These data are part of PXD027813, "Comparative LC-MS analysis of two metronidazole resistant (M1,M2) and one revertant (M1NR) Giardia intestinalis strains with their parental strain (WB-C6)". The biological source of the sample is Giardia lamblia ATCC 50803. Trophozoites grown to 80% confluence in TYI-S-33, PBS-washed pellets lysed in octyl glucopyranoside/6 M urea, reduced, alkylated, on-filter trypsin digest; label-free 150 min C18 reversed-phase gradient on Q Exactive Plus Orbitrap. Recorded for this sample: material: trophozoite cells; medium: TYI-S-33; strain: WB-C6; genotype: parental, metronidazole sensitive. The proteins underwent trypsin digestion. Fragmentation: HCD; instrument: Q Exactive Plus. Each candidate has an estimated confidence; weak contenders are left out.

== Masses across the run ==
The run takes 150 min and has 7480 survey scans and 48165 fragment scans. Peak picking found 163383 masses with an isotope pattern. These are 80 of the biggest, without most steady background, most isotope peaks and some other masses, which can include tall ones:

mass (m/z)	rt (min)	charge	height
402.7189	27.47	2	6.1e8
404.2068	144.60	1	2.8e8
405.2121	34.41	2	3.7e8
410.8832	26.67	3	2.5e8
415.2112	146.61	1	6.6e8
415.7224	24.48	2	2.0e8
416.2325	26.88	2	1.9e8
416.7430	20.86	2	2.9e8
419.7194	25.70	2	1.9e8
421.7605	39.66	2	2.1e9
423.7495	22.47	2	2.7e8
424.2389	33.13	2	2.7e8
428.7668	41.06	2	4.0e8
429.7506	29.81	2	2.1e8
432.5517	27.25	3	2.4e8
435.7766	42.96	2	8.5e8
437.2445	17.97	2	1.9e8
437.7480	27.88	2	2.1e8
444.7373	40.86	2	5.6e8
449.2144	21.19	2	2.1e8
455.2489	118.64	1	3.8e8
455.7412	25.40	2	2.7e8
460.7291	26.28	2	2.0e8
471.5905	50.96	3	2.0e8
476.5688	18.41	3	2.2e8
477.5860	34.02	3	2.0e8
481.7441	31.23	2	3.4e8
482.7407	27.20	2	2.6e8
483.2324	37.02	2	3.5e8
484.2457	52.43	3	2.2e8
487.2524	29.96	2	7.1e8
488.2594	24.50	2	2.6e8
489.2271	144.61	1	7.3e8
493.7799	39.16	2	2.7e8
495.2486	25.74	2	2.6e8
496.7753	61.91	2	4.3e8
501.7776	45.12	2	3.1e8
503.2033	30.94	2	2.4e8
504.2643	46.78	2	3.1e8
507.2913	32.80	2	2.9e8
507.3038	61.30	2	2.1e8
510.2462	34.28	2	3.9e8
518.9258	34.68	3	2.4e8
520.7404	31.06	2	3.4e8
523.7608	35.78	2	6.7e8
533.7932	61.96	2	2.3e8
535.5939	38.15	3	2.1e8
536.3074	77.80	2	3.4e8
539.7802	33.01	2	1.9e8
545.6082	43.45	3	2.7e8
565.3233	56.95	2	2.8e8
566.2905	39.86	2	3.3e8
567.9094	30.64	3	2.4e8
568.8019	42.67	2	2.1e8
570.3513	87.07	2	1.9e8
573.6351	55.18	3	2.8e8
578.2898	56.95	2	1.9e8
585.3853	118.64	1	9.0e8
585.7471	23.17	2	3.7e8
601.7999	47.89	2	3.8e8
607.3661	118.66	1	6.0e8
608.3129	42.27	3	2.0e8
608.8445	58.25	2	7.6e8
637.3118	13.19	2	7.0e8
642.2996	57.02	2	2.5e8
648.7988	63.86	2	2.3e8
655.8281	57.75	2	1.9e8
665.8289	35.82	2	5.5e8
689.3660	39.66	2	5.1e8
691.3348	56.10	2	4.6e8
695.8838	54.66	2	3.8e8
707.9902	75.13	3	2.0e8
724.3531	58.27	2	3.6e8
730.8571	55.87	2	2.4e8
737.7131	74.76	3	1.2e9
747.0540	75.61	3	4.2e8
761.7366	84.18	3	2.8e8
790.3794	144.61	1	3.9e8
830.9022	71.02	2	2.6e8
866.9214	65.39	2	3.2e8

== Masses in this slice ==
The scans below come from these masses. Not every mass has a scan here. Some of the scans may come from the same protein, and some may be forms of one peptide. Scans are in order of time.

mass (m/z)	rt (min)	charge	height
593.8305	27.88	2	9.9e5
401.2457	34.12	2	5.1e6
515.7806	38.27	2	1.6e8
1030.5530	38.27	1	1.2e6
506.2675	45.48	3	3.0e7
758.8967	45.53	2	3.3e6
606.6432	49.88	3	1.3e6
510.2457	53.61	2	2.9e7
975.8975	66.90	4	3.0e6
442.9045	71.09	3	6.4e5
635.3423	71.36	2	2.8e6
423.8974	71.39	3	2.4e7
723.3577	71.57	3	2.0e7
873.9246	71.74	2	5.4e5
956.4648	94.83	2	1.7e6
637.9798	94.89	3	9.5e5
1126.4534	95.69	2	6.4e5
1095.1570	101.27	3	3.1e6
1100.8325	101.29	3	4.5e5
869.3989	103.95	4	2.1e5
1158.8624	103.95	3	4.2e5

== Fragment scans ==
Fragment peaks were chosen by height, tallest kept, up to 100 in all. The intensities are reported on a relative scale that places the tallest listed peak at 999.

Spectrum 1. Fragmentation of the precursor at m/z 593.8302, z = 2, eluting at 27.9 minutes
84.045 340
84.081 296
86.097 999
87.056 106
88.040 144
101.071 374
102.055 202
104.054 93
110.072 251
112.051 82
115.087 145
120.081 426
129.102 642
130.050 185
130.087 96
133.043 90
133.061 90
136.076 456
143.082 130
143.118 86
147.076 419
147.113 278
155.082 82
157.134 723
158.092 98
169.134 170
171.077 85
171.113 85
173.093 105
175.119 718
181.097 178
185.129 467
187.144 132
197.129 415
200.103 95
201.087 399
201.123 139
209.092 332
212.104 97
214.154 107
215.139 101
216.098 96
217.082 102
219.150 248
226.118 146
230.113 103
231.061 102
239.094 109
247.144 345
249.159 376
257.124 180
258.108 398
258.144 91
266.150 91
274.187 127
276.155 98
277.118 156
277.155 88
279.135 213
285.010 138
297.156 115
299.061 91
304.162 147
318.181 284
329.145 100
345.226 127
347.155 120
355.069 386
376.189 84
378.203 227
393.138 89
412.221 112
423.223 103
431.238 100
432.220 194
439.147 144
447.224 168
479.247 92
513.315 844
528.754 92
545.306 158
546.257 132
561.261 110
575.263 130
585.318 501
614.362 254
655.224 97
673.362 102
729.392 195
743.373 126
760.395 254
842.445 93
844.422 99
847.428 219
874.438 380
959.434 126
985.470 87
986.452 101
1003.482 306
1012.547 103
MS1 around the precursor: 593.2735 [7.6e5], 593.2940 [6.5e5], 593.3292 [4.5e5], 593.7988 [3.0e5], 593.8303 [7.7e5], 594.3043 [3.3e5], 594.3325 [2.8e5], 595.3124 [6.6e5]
Suggested sequence: unidentified

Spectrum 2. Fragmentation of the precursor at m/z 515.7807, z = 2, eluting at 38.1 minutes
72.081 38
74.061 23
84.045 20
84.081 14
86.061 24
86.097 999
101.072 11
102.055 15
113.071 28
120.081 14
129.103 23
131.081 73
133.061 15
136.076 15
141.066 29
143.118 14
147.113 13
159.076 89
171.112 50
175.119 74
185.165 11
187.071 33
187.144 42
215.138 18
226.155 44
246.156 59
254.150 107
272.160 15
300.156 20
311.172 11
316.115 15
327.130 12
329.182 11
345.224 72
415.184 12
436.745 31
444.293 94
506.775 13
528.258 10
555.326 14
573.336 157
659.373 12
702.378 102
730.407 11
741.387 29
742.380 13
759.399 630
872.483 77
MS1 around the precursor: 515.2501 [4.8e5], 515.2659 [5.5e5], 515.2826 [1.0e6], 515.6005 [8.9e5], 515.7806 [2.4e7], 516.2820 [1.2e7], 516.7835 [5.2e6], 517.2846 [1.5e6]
Suggested sequence: GTIGEEVVAR (99%)
Protein: Kinase, NEK (GL50803_0015411, A8BH24)
What each peak is: {"y1": 175.119, "y2": 246.156, "y3": 345.224, "y4": 444.293, "y5": 573.336, "y6": 702.378, "y7": 759.399, "y8": 872.483, "y8++": 436.745, "b2": 159.076, "b3": 272.160, "b4": 329.182, "y5-H2O": 555.326, "y7-H2O": 741.387, "y7-NH3": 742.380, "b2-H2O": 141.066, "b3-H2O": 254.150, "b4-H2O": 311.172, "a2": 131.081, "precursor-H2O++": 506.775, "internal-IG-CO": 143.118, "internal-IG": 171.112, "internal-GE": 187.071, "internal-TI-CO": 187.144, "internal-TI": 215.138, "internal-IGE": 300.156, "internal-GEE": 316.115, "internal-GEEV": 415.184, "immonium V": 72.081, "immonium T": 74.061, "immonium E-H2O": 84.045, "immonium L/I": 86.097, "immonium E": 102.055}

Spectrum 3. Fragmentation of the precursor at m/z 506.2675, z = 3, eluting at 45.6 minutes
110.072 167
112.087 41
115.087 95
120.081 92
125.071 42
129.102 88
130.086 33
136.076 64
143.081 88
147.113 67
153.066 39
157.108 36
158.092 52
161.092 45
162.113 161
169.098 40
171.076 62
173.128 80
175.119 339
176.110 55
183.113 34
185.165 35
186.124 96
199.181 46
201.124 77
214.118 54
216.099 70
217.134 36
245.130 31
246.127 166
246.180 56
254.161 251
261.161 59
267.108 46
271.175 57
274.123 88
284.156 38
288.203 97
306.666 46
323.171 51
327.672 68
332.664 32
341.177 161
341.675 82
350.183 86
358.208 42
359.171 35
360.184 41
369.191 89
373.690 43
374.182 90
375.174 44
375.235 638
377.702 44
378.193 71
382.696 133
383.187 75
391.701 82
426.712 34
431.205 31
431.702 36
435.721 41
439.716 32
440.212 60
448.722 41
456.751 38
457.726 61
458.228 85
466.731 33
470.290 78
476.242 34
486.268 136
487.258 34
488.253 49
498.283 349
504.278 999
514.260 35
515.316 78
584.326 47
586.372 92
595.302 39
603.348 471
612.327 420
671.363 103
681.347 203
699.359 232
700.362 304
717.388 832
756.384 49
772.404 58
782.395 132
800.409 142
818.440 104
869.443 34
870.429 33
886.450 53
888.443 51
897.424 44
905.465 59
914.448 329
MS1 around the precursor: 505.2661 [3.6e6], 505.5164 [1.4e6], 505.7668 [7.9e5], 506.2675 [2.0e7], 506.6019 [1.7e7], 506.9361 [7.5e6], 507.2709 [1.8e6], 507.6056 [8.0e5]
Suggested sequence: RPPFNSTNVESLR (99%)
Protein: Kinase, NEK (GL50803_0015411, A8BH24)
What each peak is: {"y1": 175.119, "y2": 288.203, "y3": 375.235, "y4": 504.278, "y5": 603.348, "y6": 717.388, "y7": 818.440, "y8": 905.465, "b2": 254.161, "b3++": 176.110, "b4": 498.283, "b5": 612.327, "b5++": 306.666, "b6": 699.359, "b6++": 350.183, "b7": 800.409, "b8": 914.448, "b8++": 457.726, "y1-H2O": 157.108, "y1-NH3": 158.092, "y2-NH3": 271.175, "y3-NH3": 358.208, "y4-H2O": 486.268, "y4-NH3": 487.258, "y6-NH3": 700.362, "y8-NH3": 888.443, "b5-NH3": 595.302, "b6-H2O": 681.347, "b6-H2O++": 341.177, "b6-NH3++": 341.675, "b7-H2O": 782.395, "b7-H2O++": 391.701, "b8-NH3": 897.424, "b8-H2O++": 448.722, "a4": 470.290, "a5": 584.326, "a6": 671.363, "a8": 886.450, "internal-SL-CO": 173.128, "internal-SL-H2O": 183.113, "internal-NV-CO": 186.124, "internal-SL": 201.124, "internal-NV": 214.118, "internal-TN": 216.099, "internal-PF-CO": 217.134, "internal-PF": 245.130, "internal-PFN": 359.171, "immonium R-NH3": 112.087, "immonium F": 120.081}

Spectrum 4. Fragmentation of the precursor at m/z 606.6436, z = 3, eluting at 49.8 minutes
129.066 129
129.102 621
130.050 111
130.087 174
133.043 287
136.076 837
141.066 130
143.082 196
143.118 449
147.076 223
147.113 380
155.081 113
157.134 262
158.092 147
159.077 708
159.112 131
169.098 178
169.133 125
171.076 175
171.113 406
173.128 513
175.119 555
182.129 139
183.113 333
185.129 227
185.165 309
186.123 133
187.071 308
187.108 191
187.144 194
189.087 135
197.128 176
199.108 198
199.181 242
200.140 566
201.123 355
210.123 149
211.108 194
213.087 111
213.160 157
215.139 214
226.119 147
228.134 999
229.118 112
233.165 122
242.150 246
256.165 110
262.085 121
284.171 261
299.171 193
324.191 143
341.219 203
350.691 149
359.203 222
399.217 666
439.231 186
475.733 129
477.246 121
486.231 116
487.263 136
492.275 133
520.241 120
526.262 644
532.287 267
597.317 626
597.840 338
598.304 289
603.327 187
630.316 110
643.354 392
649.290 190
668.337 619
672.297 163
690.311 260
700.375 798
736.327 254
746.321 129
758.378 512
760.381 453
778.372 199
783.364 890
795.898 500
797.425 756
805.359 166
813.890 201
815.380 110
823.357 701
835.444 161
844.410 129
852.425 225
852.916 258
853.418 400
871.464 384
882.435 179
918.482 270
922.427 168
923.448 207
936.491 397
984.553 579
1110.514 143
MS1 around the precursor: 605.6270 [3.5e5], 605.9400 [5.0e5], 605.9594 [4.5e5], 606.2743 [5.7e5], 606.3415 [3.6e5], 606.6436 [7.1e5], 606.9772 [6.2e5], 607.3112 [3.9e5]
Suggested sequence: LNAPRPDATVDAASYTR (99%)
Protein: Kinase, NEK (GL50803_0015411, A8BH24)
What each peak is: {"y1": 175.119, "y3": 439.231, "y4": 526.262, "y6": 668.337, "y7": 783.364, "y8": 882.435, "y14++": 760.381, "y15++": 795.898, "y16++": 852.916, "b2": 228.134, "b3": 299.171, "b8": 835.444, "b9": 936.491, "y1-NH3": 158.092, "y16-NH3++": 844.410, "b2-H2O": 210.123, "b2-NH3": 211.108, "b9-H2O": 918.482, "b16-NH3++": 813.890, "a2": 200.140, "immonium Y": 136.076, "y16++ M+1": 853.418}

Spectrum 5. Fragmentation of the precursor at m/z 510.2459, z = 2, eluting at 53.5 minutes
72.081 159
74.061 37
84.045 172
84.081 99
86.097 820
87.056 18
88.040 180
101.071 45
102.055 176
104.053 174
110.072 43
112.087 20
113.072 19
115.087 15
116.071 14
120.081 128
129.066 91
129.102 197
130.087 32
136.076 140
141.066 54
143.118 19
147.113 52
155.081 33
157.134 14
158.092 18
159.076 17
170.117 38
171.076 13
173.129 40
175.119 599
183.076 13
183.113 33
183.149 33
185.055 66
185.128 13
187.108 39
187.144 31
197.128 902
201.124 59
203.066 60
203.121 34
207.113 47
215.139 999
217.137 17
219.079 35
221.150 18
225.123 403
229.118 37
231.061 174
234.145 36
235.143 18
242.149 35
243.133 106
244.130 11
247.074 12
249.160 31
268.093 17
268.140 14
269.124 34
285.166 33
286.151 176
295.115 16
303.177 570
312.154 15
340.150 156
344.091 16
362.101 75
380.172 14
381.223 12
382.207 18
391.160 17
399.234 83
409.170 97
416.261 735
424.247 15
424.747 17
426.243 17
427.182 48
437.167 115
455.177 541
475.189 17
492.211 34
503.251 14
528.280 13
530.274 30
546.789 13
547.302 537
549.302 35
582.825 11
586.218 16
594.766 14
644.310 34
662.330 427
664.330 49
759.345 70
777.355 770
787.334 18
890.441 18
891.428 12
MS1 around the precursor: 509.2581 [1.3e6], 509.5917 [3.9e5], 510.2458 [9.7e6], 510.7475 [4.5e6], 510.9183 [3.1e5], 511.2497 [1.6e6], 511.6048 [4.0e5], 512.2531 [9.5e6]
Suggested sequence: ELDDMLQR (99%)
Protein: Kinase, NEK (GL50803_0015411, A8BH24)
What each peak is: {"y1": 175.119, "y2": 303.177, "y3": 416.261, "y4": 547.302, "y5": 662.330, "y6": 777.355, "y7": 890.441, "b2": 243.133, "y1-NH3": 158.092, "y2-H2O": 285.166, "y2-NH3": 286.151, "y3-NH3": 399.234, "y4-NH3": 530.274, "y6-H2O": 759.345, "y6-H2O++": 380.172, "b2-H2O": 225.123, "b3-H2O": 340.150, "b4-H2O": 455.177, "b5-H2O": 586.218, "a1": 102.055, "a2": 215.139, "internal-LD-CO": 201.124, "internal-DD-CO": 203.066, "internal-DM-CO": 219.079, "internal-LD": 229.118, "internal-DD": 231.061, "internal-LQ": 242.149, "internal-DM": 247.074, "internal-DDM": 362.101, "immonium E-H2O": 84.045, "immonium L/I": 86.097, "immonium D": 88.040, "immonium Q": 101.071, "immonium M": 104.053, "immonium R-NH3": 112.087}

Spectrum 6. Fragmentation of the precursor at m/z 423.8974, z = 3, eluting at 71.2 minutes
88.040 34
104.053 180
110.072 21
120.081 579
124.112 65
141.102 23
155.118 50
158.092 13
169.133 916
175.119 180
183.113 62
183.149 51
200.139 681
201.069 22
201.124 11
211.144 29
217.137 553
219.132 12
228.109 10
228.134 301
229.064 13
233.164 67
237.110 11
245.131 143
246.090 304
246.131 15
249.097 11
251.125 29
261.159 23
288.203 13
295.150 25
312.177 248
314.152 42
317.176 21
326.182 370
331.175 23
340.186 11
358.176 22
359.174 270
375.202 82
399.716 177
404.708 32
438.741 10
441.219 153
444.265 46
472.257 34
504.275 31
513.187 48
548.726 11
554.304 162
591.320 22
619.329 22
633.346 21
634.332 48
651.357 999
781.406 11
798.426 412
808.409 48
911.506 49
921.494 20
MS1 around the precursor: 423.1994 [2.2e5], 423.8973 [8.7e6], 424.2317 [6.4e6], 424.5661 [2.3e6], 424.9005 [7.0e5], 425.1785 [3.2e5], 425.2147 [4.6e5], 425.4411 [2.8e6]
Suggested sequence: LMNIFPLEHR (99%)
Protein: Kinase, NEK (GL50803_0015411, A8BH24)
What each peak is: {"y1": 175.119, "y2": 312.177, "y3": 441.219, "y4": 554.304, "y5": 651.357, "y5++": 326.182, "y6": 798.426, "y6++": 399.716, "y7": 911.506, "b2": 245.131, "b3": 359.174, "b4": 472.257, "b5": 619.329, "y1-NH3": 158.092, "y2-NH3": 295.150, "y5-H2O": 633.346, "y5-NH3": 634.332, "y5-H2O++": 317.176, "y6-NH3": 781.406, "y8-H2O++": 504.275, "a2": 217.137, "a4": 444.265, "internal-PL-CO": 183.149, "internal-NI-CO": 200.139, "internal-PL": 211.144, "internal-NI": 228.134, "internal-IF-CO": 233.164, "internal-MN": 246.090, "internal-IF": 261.159, "internal-PLE": 340.186, "internal-NIF": 375.202, "immonium M": 104.053, "immonium H": 110.072, "immonium F": 120.081}

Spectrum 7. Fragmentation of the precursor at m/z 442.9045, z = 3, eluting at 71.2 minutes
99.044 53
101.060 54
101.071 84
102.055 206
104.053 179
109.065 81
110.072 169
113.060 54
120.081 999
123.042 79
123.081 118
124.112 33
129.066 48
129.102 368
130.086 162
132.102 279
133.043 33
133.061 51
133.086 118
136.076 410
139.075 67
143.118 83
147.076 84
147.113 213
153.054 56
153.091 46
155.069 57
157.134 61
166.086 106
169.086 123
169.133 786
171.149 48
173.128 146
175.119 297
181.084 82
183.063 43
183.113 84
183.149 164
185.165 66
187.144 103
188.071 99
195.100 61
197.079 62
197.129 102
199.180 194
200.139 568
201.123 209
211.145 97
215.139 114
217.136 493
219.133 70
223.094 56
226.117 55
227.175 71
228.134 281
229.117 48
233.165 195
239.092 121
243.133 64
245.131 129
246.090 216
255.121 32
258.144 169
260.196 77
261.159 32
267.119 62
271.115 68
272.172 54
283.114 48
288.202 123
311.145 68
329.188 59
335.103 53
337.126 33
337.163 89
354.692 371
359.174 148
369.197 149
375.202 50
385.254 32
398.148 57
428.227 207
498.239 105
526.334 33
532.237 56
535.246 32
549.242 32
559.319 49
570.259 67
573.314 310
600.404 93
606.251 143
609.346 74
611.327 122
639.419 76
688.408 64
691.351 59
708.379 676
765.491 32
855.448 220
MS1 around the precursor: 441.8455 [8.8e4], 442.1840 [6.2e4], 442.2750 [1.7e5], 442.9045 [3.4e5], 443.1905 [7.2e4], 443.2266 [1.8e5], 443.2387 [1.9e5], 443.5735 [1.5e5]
Against scan 6, this peptide measures about 57.02 Da heavier. The peaks in common include scan 6's b2, b3 and y1. Moved by the same mass, divided by the ion's charge: that scan's y2 to 369.197, y3 to 498.239, y4 to 611.327, y5 to 708.379, y5++ to 354.692.
Suggested sequence: LMNIFPLEH[+57.0215]R (75%); something else (25%)
Protein: Kinase, NEK (GL50803_0015411, A8BH24), if the peptide is right
What each peak is: {"y1": 175.119, "y2": 369.197, "y3": 498.239, "y4": 611.327, "y5": 708.379, "y5++": 354.692, "y6": 855.448, "y6++": 428.227, "b2": 245.131, "b3": 359.174, "y5-NH3": 691.351, "a2": 217.136, "internal-NIF": 375.202, "immonium E": 102.055, "immonium M": 104.053, "immonium H": 110.072, "immonium F": 120.081}

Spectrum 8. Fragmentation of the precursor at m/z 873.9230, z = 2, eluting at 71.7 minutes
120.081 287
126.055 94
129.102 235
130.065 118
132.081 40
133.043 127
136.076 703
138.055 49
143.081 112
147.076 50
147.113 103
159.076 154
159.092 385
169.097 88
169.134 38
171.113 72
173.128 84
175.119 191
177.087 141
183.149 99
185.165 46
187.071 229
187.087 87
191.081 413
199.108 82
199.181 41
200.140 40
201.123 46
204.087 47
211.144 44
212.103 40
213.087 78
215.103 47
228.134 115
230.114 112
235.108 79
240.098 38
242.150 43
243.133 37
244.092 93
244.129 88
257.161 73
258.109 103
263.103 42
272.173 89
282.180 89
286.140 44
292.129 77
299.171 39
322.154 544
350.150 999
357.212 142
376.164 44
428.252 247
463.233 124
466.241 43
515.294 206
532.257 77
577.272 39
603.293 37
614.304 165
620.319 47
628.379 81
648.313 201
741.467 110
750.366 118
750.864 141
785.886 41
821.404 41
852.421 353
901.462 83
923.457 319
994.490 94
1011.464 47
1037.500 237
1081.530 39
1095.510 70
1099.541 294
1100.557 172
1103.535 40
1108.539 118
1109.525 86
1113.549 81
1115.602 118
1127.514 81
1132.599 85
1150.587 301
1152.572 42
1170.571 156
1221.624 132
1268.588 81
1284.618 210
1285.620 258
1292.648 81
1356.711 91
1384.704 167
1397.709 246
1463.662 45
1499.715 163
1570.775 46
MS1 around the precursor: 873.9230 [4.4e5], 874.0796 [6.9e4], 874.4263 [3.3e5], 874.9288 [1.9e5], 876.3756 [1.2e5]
Suggested sequence: YWLNAPRPDATVDAAS (99%)
Protein: Kinase, NEK (GL50803_0015411, A8BH24)
What each peak is: {"y2": 177.087, "y11": 1099.541, "y12": 1170.571, "y13": 1284.618, "y14": 1397.709, "b2": 350.150, "b3": 463.233, "b4": 577.272, "b5": 648.313, "b7": 901.462, "b9": 1113.549, "b11": 1285.620, "b12": 1384.704, "b13": 1499.715, "b13++": 750.366, "b14": 1570.775, "b14++": 785.886, "b15++": 821.404, "y2-H2O": 159.076, "y3-H2O": 230.114, "y11-H2O": 1081.530, "y12-H2O": 1152.572, "b11-NH3": 1268.588, "a2": 322.154, "a5": 620.319, "a12": 1356.711, "internal-AA": 143.081, "internal-AP": 169.097, "internal-TV-CO": 173.128, "internal-DA": 187.071, "internal-LN-CO": 200.140, "internal-TV": 201.123, "internal-PD": 213.087, "internal-VD": 215.103, "internal-LN": 228.134, "internal-DAA": 258.109, "internal-VDA": 286.140, "internal-LNA": 299.171, "internal-PRPD": 466.241, "immonium Y": 136.076, "immonium W": 159.092, "b13++ M+1": 750.864}

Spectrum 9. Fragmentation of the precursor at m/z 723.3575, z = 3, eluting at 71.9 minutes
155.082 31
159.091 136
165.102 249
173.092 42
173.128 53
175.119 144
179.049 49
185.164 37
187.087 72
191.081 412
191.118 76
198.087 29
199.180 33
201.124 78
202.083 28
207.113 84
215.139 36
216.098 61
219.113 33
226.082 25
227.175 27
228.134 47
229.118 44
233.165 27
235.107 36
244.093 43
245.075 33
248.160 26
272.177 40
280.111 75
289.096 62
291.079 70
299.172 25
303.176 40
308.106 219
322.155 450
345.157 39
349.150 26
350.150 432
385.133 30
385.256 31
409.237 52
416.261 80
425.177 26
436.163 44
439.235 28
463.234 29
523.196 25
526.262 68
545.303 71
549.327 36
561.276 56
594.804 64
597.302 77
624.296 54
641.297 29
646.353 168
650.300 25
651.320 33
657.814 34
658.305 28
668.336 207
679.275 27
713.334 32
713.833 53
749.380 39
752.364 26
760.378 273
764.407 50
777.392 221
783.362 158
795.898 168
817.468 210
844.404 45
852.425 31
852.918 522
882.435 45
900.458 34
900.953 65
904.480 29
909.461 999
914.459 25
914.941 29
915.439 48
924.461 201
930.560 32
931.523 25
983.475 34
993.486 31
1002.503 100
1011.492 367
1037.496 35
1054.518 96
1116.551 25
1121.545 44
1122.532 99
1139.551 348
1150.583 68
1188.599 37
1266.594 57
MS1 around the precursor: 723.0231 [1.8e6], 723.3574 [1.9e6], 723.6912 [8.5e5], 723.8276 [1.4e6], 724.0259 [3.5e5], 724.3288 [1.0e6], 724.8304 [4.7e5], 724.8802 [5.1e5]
Suggested sequence: YWLNAPRPDATVDAASYTR via the M+1 peak (99%)
Protein: Kinase, NEK (GL50803_0015411, A8BH24)
What each peak is: {"y1": 175.119, "y4": 526.262, "y5": 597.302, "y6": 668.336, "y7": 783.362, "y8": 882.435, "y9": 983.475, "y10": 1054.518, "y12": 1266.594, "y14++": 760.378, "y15++": 795.898, "y16++": 852.918, "y17++": 909.461, "y18++": 1002.503, "b2": 350.150, "b3": 463.234, "y10-NH3": 1037.496, "y16-NH3++": 844.404, "y17-H2O++": 900.458, "y17-NH3++": 900.953, "y18-H2O++": 993.486, "a2": 322.155, "internal-AT-H2O": 155.082, "internal-AT": 173.092, "internal-TV-CO": 173.128, "internal-TV": 201.124, "internal-LN": 228.134, "internal-LNA": 299.172, "immonium W": 159.091}

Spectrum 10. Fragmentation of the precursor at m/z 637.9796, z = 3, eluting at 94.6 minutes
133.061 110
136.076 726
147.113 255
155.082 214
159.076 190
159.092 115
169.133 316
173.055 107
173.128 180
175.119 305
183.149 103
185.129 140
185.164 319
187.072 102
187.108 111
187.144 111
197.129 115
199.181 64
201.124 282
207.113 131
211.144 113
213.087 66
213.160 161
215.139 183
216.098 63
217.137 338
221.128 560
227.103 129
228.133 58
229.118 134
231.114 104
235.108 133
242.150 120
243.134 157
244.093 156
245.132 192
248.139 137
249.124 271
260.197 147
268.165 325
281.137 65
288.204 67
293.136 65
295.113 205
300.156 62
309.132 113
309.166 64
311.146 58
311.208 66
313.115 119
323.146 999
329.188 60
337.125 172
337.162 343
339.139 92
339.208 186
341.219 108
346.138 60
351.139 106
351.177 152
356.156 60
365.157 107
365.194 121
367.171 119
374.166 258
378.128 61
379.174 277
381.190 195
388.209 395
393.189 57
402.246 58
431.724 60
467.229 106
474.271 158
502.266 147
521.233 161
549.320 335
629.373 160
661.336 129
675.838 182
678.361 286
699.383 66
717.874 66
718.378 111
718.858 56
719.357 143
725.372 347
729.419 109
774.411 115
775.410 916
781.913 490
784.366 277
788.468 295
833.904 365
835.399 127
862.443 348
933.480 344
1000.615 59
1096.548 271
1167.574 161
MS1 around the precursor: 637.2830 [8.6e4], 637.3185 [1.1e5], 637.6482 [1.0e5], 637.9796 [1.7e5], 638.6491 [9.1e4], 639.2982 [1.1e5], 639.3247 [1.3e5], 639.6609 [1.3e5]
Suggested sequence: GDASFPGLAYASPEFLNR (99%)
Protein: Kinase, NEK (GL50803_0015411, A8BH24)
What each peak is: {"y1": 175.119, "y3": 402.246, "y4": 549.320, "y5": 678.361, "y6": 775.410, "y6++": 388.209, "y7": 862.443, "y7++": 431.724, "y8": 933.480, "y9": 1096.548, "y10": 1167.574, "y13++": 717.874, "b2": 173.055, "b3": 244.093, "y5-NH3": 661.336, "b4-H2O": 313.115, "a3": 216.098, "internal-GLA": 242.150, "internal-PGL": 268.165, "internal-PGLAY": 502.266, "immonium Y": 136.076, "y13++ M+1": 718.378}

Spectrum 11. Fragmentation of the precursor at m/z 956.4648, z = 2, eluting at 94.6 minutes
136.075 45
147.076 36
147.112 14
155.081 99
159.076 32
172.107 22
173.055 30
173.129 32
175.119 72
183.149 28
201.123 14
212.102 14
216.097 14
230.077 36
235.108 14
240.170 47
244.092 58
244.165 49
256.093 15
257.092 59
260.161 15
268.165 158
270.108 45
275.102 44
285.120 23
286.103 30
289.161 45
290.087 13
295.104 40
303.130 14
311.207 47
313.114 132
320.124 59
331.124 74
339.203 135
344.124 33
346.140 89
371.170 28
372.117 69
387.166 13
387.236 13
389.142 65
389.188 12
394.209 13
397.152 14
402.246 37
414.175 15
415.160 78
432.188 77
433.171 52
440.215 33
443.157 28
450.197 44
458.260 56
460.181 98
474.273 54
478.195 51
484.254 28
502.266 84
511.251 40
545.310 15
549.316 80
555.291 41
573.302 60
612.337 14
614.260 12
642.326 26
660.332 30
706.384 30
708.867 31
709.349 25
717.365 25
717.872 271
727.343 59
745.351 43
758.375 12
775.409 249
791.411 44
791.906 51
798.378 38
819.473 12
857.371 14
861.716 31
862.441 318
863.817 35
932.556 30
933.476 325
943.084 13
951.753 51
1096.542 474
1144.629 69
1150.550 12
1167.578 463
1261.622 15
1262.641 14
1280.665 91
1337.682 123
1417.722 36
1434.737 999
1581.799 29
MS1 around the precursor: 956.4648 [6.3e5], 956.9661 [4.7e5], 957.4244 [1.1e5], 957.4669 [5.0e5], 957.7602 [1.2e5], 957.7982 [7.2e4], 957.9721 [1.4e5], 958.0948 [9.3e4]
The same neutral mass as scan 10, at another charge and at about the same time. Recurring here: that scan's y3, y4, y6, y7, y8, y9, y10 and y13++.
Suggested sequence: GDASFPGLAYASPEFLNR (99%)
Protein: Kinase, NEK (GL50803_0015411, A8BH24)
What each peak is: {"y1": 175.119, "y2": 289.161, "y3": 402.246, "y4": 549.316, "y6": 775.409, "y7": 862.441, "y8": 933.476, "y9": 1096.542, "y10": 1167.578, "y11": 1280.665, "y12": 1337.682, "y13": 1434.737, "y13++": 717.872, "y14": 1581.799, "y14++": 791.411, "b2": 173.055, "b3": 244.092, "b4": 331.124, "b5": 478.195, "b8": 745.351, "y6-NH3": 758.375, "y10-NH3": 1150.550, "y11-H2O": 1262.641, "y12-H2O++": 660.332, "y13-NH3": 1417.722, "y13-H2O++": 708.867, "b4-H2O": 313.114, "b5-H2O": 460.181, "b7-H2O": 614.260, "b8-H2O": 727.343, "b9-H2O": 798.378, "a3": 216.097, "a4": 303.130, "a5": 450.197, "internal-PG": 155.081, "internal-AS": 159.076, "internal-SF": 235.108, "internal-PGL": 268.165, "internal-PGLA": 339.203, "internal-PGLAY": 502.266, "internal-PGLAYA": 573.302, "immonium Y": 136.075, "y14++ M+1": 791.906}

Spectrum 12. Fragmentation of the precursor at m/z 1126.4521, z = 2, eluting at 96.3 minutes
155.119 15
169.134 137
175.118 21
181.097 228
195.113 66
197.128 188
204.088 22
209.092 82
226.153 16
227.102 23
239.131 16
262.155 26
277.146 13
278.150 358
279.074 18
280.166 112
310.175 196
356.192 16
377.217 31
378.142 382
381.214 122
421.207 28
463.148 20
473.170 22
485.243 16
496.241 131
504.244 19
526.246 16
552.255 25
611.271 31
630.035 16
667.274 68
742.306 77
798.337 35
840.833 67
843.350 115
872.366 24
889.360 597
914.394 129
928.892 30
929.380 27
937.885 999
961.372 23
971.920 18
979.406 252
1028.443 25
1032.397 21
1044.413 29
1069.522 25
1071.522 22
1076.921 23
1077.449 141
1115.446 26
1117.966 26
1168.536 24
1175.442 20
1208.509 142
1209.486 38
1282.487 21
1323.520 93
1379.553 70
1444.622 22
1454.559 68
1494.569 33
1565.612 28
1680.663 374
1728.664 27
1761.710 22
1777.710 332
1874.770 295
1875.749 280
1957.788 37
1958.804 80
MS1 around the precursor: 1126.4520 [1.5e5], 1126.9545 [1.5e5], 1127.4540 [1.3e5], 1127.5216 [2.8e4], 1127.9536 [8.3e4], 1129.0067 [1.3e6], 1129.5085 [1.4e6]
Suggested sequence: VPT[+79.9663]PPPEMDMYATMDDAYK (99%)
Protein: Kinase, NEK (GL50803_0015411, A8BH24)
What each peak is: {"y2": 310.175, "y3": 381.214, "y4": 496.241, "y5": 611.271, "y6": 742.306, "y7": 843.350, "y8": 914.394, "y9": 1077.449, "y10": 1208.509, "y11": 1323.520, "y12": 1454.559, "y14": 1680.663, "y14++": 840.833, "y15": 1777.710, "y15++": 889.360, "y16": 1874.770, "y16++": 937.885, "y18++": 1076.921, "b2": 197.128, "b3": 378.142, "b7": 798.337, "b8": 929.380, "b9": 1044.413, "b10": 1175.442, "y13-H2O": 1565.612, "y16-H2O++": 928.892, "y17-H3PO4": 1957.788, "y17-H3PO4++": 979.406, "b3-H3PO4": 280.166, "b4-H3PO4": 377.217, "a2": 169.134, "internal-PP": 195.113, "internal-PE-H2O": 209.092, "internal-PE": 227.102, "internal-PT[+79.9663]": 279.074, "internal-PPPE": 421.207, "internal-TMDD": 463.148, "internal-PEMD": 473.170, "internal-PPPEMD": 667.274, "y17-H3PO4 M+1": 1958.804}

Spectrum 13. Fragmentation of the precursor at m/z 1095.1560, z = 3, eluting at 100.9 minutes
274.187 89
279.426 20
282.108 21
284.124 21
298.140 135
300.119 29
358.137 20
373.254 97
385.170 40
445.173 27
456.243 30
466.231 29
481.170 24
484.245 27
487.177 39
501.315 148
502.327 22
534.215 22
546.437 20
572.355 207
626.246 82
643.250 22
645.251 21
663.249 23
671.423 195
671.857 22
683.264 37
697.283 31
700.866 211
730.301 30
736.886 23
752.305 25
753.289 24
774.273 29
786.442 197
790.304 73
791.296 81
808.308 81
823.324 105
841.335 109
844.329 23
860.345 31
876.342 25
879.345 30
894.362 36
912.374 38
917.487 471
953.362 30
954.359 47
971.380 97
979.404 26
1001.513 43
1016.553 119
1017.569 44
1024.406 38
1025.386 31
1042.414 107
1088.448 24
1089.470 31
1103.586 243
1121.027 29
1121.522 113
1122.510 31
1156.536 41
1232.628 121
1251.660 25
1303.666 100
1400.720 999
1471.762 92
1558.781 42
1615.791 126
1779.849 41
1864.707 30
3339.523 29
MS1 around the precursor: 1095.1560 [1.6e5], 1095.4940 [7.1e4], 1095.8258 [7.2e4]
Suggested sequence: GANDESAYYAPDSYYGSAPAESVMDVAQVVR via the M+1 peak (99%)
Protein: Kinase, NEK (GL50803_0015411, A8BH24)
What each peak is: {"y2": 274.187, "y3": 373.254, "y4": 501.315, "y5": 572.355, "y6": 671.423, "y7": 786.442, "y8": 917.487, "y9": 1016.553, "y10": 1103.586, "y11": 1232.628, "y12": 1303.666, "y13": 1400.720, "y13++": 700.866, "y14": 1471.762, "y15": 1558.781, "y16": 1615.791, "y21++": 1121.027, "y22++": 1156.536, "b4": 358.137, "b5": 487.177, "b7": 645.251, "b8": 808.308, "b9": 971.380, "b10": 1042.414, "b8-H2O": 790.304, "b8-NH3": 791.296, "b9-H2O": 953.362, "b9-NH3": 954.359, "b10-H2O": 1024.406, "b10-NH3": 1025.386, "b18-H2O": 1864.707, "internal-PDS-H2O": 282.108, "internal-APD": 284.124, "internal-PAE": 298.140, "internal-PDS": 300.119, "internal-PAES": 385.170, "internal-PDSYY": 626.246, "internal-PDSYYG": 683.264, "y21++ M+1": 1121.522}

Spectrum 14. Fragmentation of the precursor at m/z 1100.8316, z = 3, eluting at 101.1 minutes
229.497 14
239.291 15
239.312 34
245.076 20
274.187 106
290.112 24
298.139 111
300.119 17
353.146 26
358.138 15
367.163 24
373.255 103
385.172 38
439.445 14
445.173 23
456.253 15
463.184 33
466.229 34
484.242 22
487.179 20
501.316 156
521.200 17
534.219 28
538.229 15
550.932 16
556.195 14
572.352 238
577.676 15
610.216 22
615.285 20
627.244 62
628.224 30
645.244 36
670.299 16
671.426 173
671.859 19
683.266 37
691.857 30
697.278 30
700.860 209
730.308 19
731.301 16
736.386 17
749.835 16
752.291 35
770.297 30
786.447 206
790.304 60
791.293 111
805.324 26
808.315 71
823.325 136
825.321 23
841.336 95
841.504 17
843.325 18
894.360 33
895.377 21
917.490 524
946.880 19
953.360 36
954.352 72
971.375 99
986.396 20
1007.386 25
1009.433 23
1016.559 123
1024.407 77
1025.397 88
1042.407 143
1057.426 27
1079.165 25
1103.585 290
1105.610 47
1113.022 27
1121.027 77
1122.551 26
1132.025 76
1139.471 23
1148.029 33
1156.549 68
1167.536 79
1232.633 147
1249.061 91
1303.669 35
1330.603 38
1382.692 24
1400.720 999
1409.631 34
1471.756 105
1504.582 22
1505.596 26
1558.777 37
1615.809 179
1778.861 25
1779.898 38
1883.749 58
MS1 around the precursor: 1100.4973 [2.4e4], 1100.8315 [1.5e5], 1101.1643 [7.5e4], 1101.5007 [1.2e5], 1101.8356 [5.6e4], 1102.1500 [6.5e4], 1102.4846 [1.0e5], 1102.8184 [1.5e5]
Suggested sequence: GANDESAYYAP[+15.9949]DSYYGSAPAESVMDVAQVVR via the M+2 peak (90%)
Protein: Kinase, NEK (GL50803_0015411, A8BH24)
What each peak is: {"y2": 274.187, "y3": 373.255, "y4": 501.316, "y5": 572.352, "y6": 671.426, "y7": 786.447, "y8": 917.490, "y9": 1016.559, "y10": 1103.585, "y11": 1232.633, "y12": 1303.669, "y13": 1400.720, "y13++": 700.860, "y14": 1471.756, "y14++": 736.386, "y15": 1558.777, "y16": 1615.809, "y17": 1778.861, "b4": 358.138, "b5": 487.179, "b7": 645.244, "b8": 808.315, "b9": 971.375, "b10": 1042.407, "y13-H2O": 1382.692, "y13-H2O++": 691.857, "b6-H2O": 556.195, "b7-H2O": 627.244, "b7-NH3": 628.224, "b8-H2O": 790.304, "b8-NH3": 791.293, "b9-H2O": 953.360, "b9-NH3": 954.352, "b10-H2O": 1024.407, "b10-NH3": 1025.397, "internal-DE": 245.076, "internal-PAE": 298.139, "internal-AP[+15.9949]D": 300.119, "internal-PAES": 385.172, "internal-YAP[+15.9949]D": 463.184, "internal-PAESV": 484.242, "internal-PAESVM": 615.285}

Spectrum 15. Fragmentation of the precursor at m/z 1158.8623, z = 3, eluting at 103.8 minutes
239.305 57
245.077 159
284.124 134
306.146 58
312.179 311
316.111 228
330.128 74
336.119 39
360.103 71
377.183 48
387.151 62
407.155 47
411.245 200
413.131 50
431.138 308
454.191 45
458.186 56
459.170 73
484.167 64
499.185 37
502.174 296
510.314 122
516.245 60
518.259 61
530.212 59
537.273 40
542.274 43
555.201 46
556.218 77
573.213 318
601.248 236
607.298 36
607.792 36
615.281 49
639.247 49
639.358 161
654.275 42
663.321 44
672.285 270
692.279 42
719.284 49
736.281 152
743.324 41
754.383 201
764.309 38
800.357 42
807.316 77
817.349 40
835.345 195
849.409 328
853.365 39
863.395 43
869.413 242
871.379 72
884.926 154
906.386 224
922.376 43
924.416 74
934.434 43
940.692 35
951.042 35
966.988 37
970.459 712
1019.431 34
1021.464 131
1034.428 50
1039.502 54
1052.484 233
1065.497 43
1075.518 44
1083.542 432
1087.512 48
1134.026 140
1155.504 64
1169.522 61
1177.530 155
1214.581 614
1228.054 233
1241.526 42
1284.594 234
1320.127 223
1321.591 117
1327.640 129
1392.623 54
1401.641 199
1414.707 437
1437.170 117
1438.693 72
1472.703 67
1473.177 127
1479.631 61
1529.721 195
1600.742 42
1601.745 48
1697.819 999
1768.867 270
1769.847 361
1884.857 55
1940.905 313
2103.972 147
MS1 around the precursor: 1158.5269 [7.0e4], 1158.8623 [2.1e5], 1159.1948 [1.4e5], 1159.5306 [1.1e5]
Suggested sequence: VDDEAAAYALTSYYGDAPADSIMLTDDEVVHR via the M+1 peak (99%)
Protein: Kinase, NEK (GL50803_0015411, A8BH24)
What each peak is: {"y2": 312.179, "y3": 411.245, "y4": 510.314, "y5": 639.358, "y6": 754.383, "y7": 869.413, "y8": 970.459, "y9": 1083.542, "y9++": 542.274, "y10": 1214.581, "y10++": 607.792, "y12": 1414.707, "y13": 1529.721, "y14": 1600.742, "y15": 1697.819, "y15++": 849.409, "y16": 1768.867, "y16++": 884.926, "y18": 1940.905, "y19": 2103.972, "y19++": 1052.484, "y20++": 1134.026, "y21++": 1177.530, "y22++": 1228.054, "y23++": 1284.594, "y24++": 1320.127, "y25++": 1401.641, "y26++": 1437.170, "y27++": 1472.703, "b3": 330.128, "b4": 459.170, "b5": 530.212, "b6": 601.248, "b7": 672.285, "b8": 835.345, "b9": 906.386, "y25-H2O++": 1392.623, "b7-H2O": 654.275, "b8-H2O": 817.349, "internal-DE": 245.077, "internal-DAP": 284.124, "internal-AAY": 306.146, "internal-DEA": 316.111, "internal-YGD": 336.119, "internal-DDE": 360.103, "internal-AAAY": 377.183, "internal-DEAA": 387.151, "internal-YGDA": 407.155, "internal-DDEA": 431.138, "internal-YYGD": 499.185, "internal-PADSIM": 615.281, "y14 M+1": 1601.745}

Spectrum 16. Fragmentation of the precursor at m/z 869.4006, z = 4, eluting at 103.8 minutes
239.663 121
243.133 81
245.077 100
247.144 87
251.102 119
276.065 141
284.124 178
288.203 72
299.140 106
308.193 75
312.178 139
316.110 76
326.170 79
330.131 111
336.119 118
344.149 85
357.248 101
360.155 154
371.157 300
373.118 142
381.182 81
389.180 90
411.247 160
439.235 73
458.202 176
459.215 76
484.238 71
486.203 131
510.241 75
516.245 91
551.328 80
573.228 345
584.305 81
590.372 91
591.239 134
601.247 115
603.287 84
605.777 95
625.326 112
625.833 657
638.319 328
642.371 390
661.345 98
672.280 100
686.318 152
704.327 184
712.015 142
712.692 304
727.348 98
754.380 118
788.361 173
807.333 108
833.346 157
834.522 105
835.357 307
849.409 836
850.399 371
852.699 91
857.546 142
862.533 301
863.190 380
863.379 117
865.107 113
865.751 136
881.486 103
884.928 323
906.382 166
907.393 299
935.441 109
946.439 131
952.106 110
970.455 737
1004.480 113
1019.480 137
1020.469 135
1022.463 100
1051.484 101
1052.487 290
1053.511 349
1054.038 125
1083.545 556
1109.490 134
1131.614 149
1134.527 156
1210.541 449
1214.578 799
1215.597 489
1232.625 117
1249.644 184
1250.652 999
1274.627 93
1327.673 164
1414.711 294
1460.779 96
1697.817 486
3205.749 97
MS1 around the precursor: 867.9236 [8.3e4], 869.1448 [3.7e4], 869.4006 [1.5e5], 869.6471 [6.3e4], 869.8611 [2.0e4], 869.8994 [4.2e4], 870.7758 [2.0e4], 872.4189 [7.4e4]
Suggested sequence: VDDEAAAYALTSYYGDAPADSIMLTDDEVVHR via the M+1 peak (99%)
Protein: Kinase, NEK (GL50803_0015411, A8BH24)
What each peak is: {"y2": 312.178, "y3": 411.247, "y6": 754.380, "y8": 970.455, "y9": 1083.545, "y10": 1214.578, "y11": 1327.673, "y12": 1414.711, "y15": 1697.817, "y15++": 849.409, "y16++": 884.928, "y19++": 1052.487, "b3": 330.131, "b6": 601.247, "b7": 672.280, "b8": 835.357, "b9": 906.382, "b10": 1019.480, "y4-NH3++": 247.144, "internal-DAP": 284.124, "internal-YGD": 336.119, "internal-PADS": 371.157, "internal-PADSI": 484.238}

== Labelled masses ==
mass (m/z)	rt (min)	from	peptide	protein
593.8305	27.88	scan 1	unassigned	-
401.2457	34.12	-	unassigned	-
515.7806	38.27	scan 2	GTIGEEVVAR	Kinase, NEK (A8BH24)
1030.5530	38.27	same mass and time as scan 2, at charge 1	GTIGEEVVAR	Kinase, NEK (A8BH24)
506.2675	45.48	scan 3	RPPFNSTNVESLR	Kinase, NEK (A8BH24)
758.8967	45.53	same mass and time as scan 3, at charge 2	RPPFNSTNVESLR	Kinase, NEK (A8BH24)
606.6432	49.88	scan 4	LNAPRPDATVDAASYTR	Kinase, NEK (A8BH24)
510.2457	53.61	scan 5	ELDDMLQR	Kinase, NEK (A8BH24)
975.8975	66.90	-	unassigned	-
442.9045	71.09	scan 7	LMNIFPLEH[+57.0215]R (uncertain)	Kinase, NEK (A8BH24), if the peptide is right
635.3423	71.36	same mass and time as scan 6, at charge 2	LMNIFPLEHR	Kinase, NEK (A8BH24)
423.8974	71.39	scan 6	LMNIFPLEHR	Kinase, NEK (A8BH24)
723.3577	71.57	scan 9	YWLNAPRPDATVDAASYTR via the M+1 peak	Kinase, NEK (A8BH24)
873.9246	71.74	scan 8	YWLNAPRPDATVDAAS	Kinase, NEK (A8BH24)
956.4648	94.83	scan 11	GDASFPGLAYASPEFLNR	Kinase, NEK (A8BH24)
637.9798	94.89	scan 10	GDASFPGLAYASPEFLNR	Kinase, NEK (A8BH24)
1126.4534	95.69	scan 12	VPT[+79.9663]PPPEMDMYATMDDAYK	Kinase, NEK (A8BH24)
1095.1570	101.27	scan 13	GANDESAYYAPDSYYGSAPAESVMDVAQVVR via the M+1 peak	Kinase, NEK (A8BH24)
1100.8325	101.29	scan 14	GANDESAYYAP[+15.9949]DSYYGSAPAESVMDVAQVVR via the M+2 peak	Kinase, NEK (A8BH24)
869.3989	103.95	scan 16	VDDEAAAYALTSYYGDAPADSIMLTDDEVVHR via the M+1 peak	Kinase, NEK (A8BH24)
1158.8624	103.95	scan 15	VDDEAAAYALTSYYGDAPADSIMLTDDEVVHR via the M+1 peak	Kinase, NEK (A8BH24)

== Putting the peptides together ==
- Scans 2, 3, 4, 5, 6, 8, 9, 10, 11, 12, 13, 14, 15 and 16: 11 peptides of Kinase, NEK (GL50803_0015411, A8BH24). These scans cover residues 167-176, 182-199, 222-234, 252-259, 340-418 and 441-472 of its 706 residues. Scan 7 may belong here too.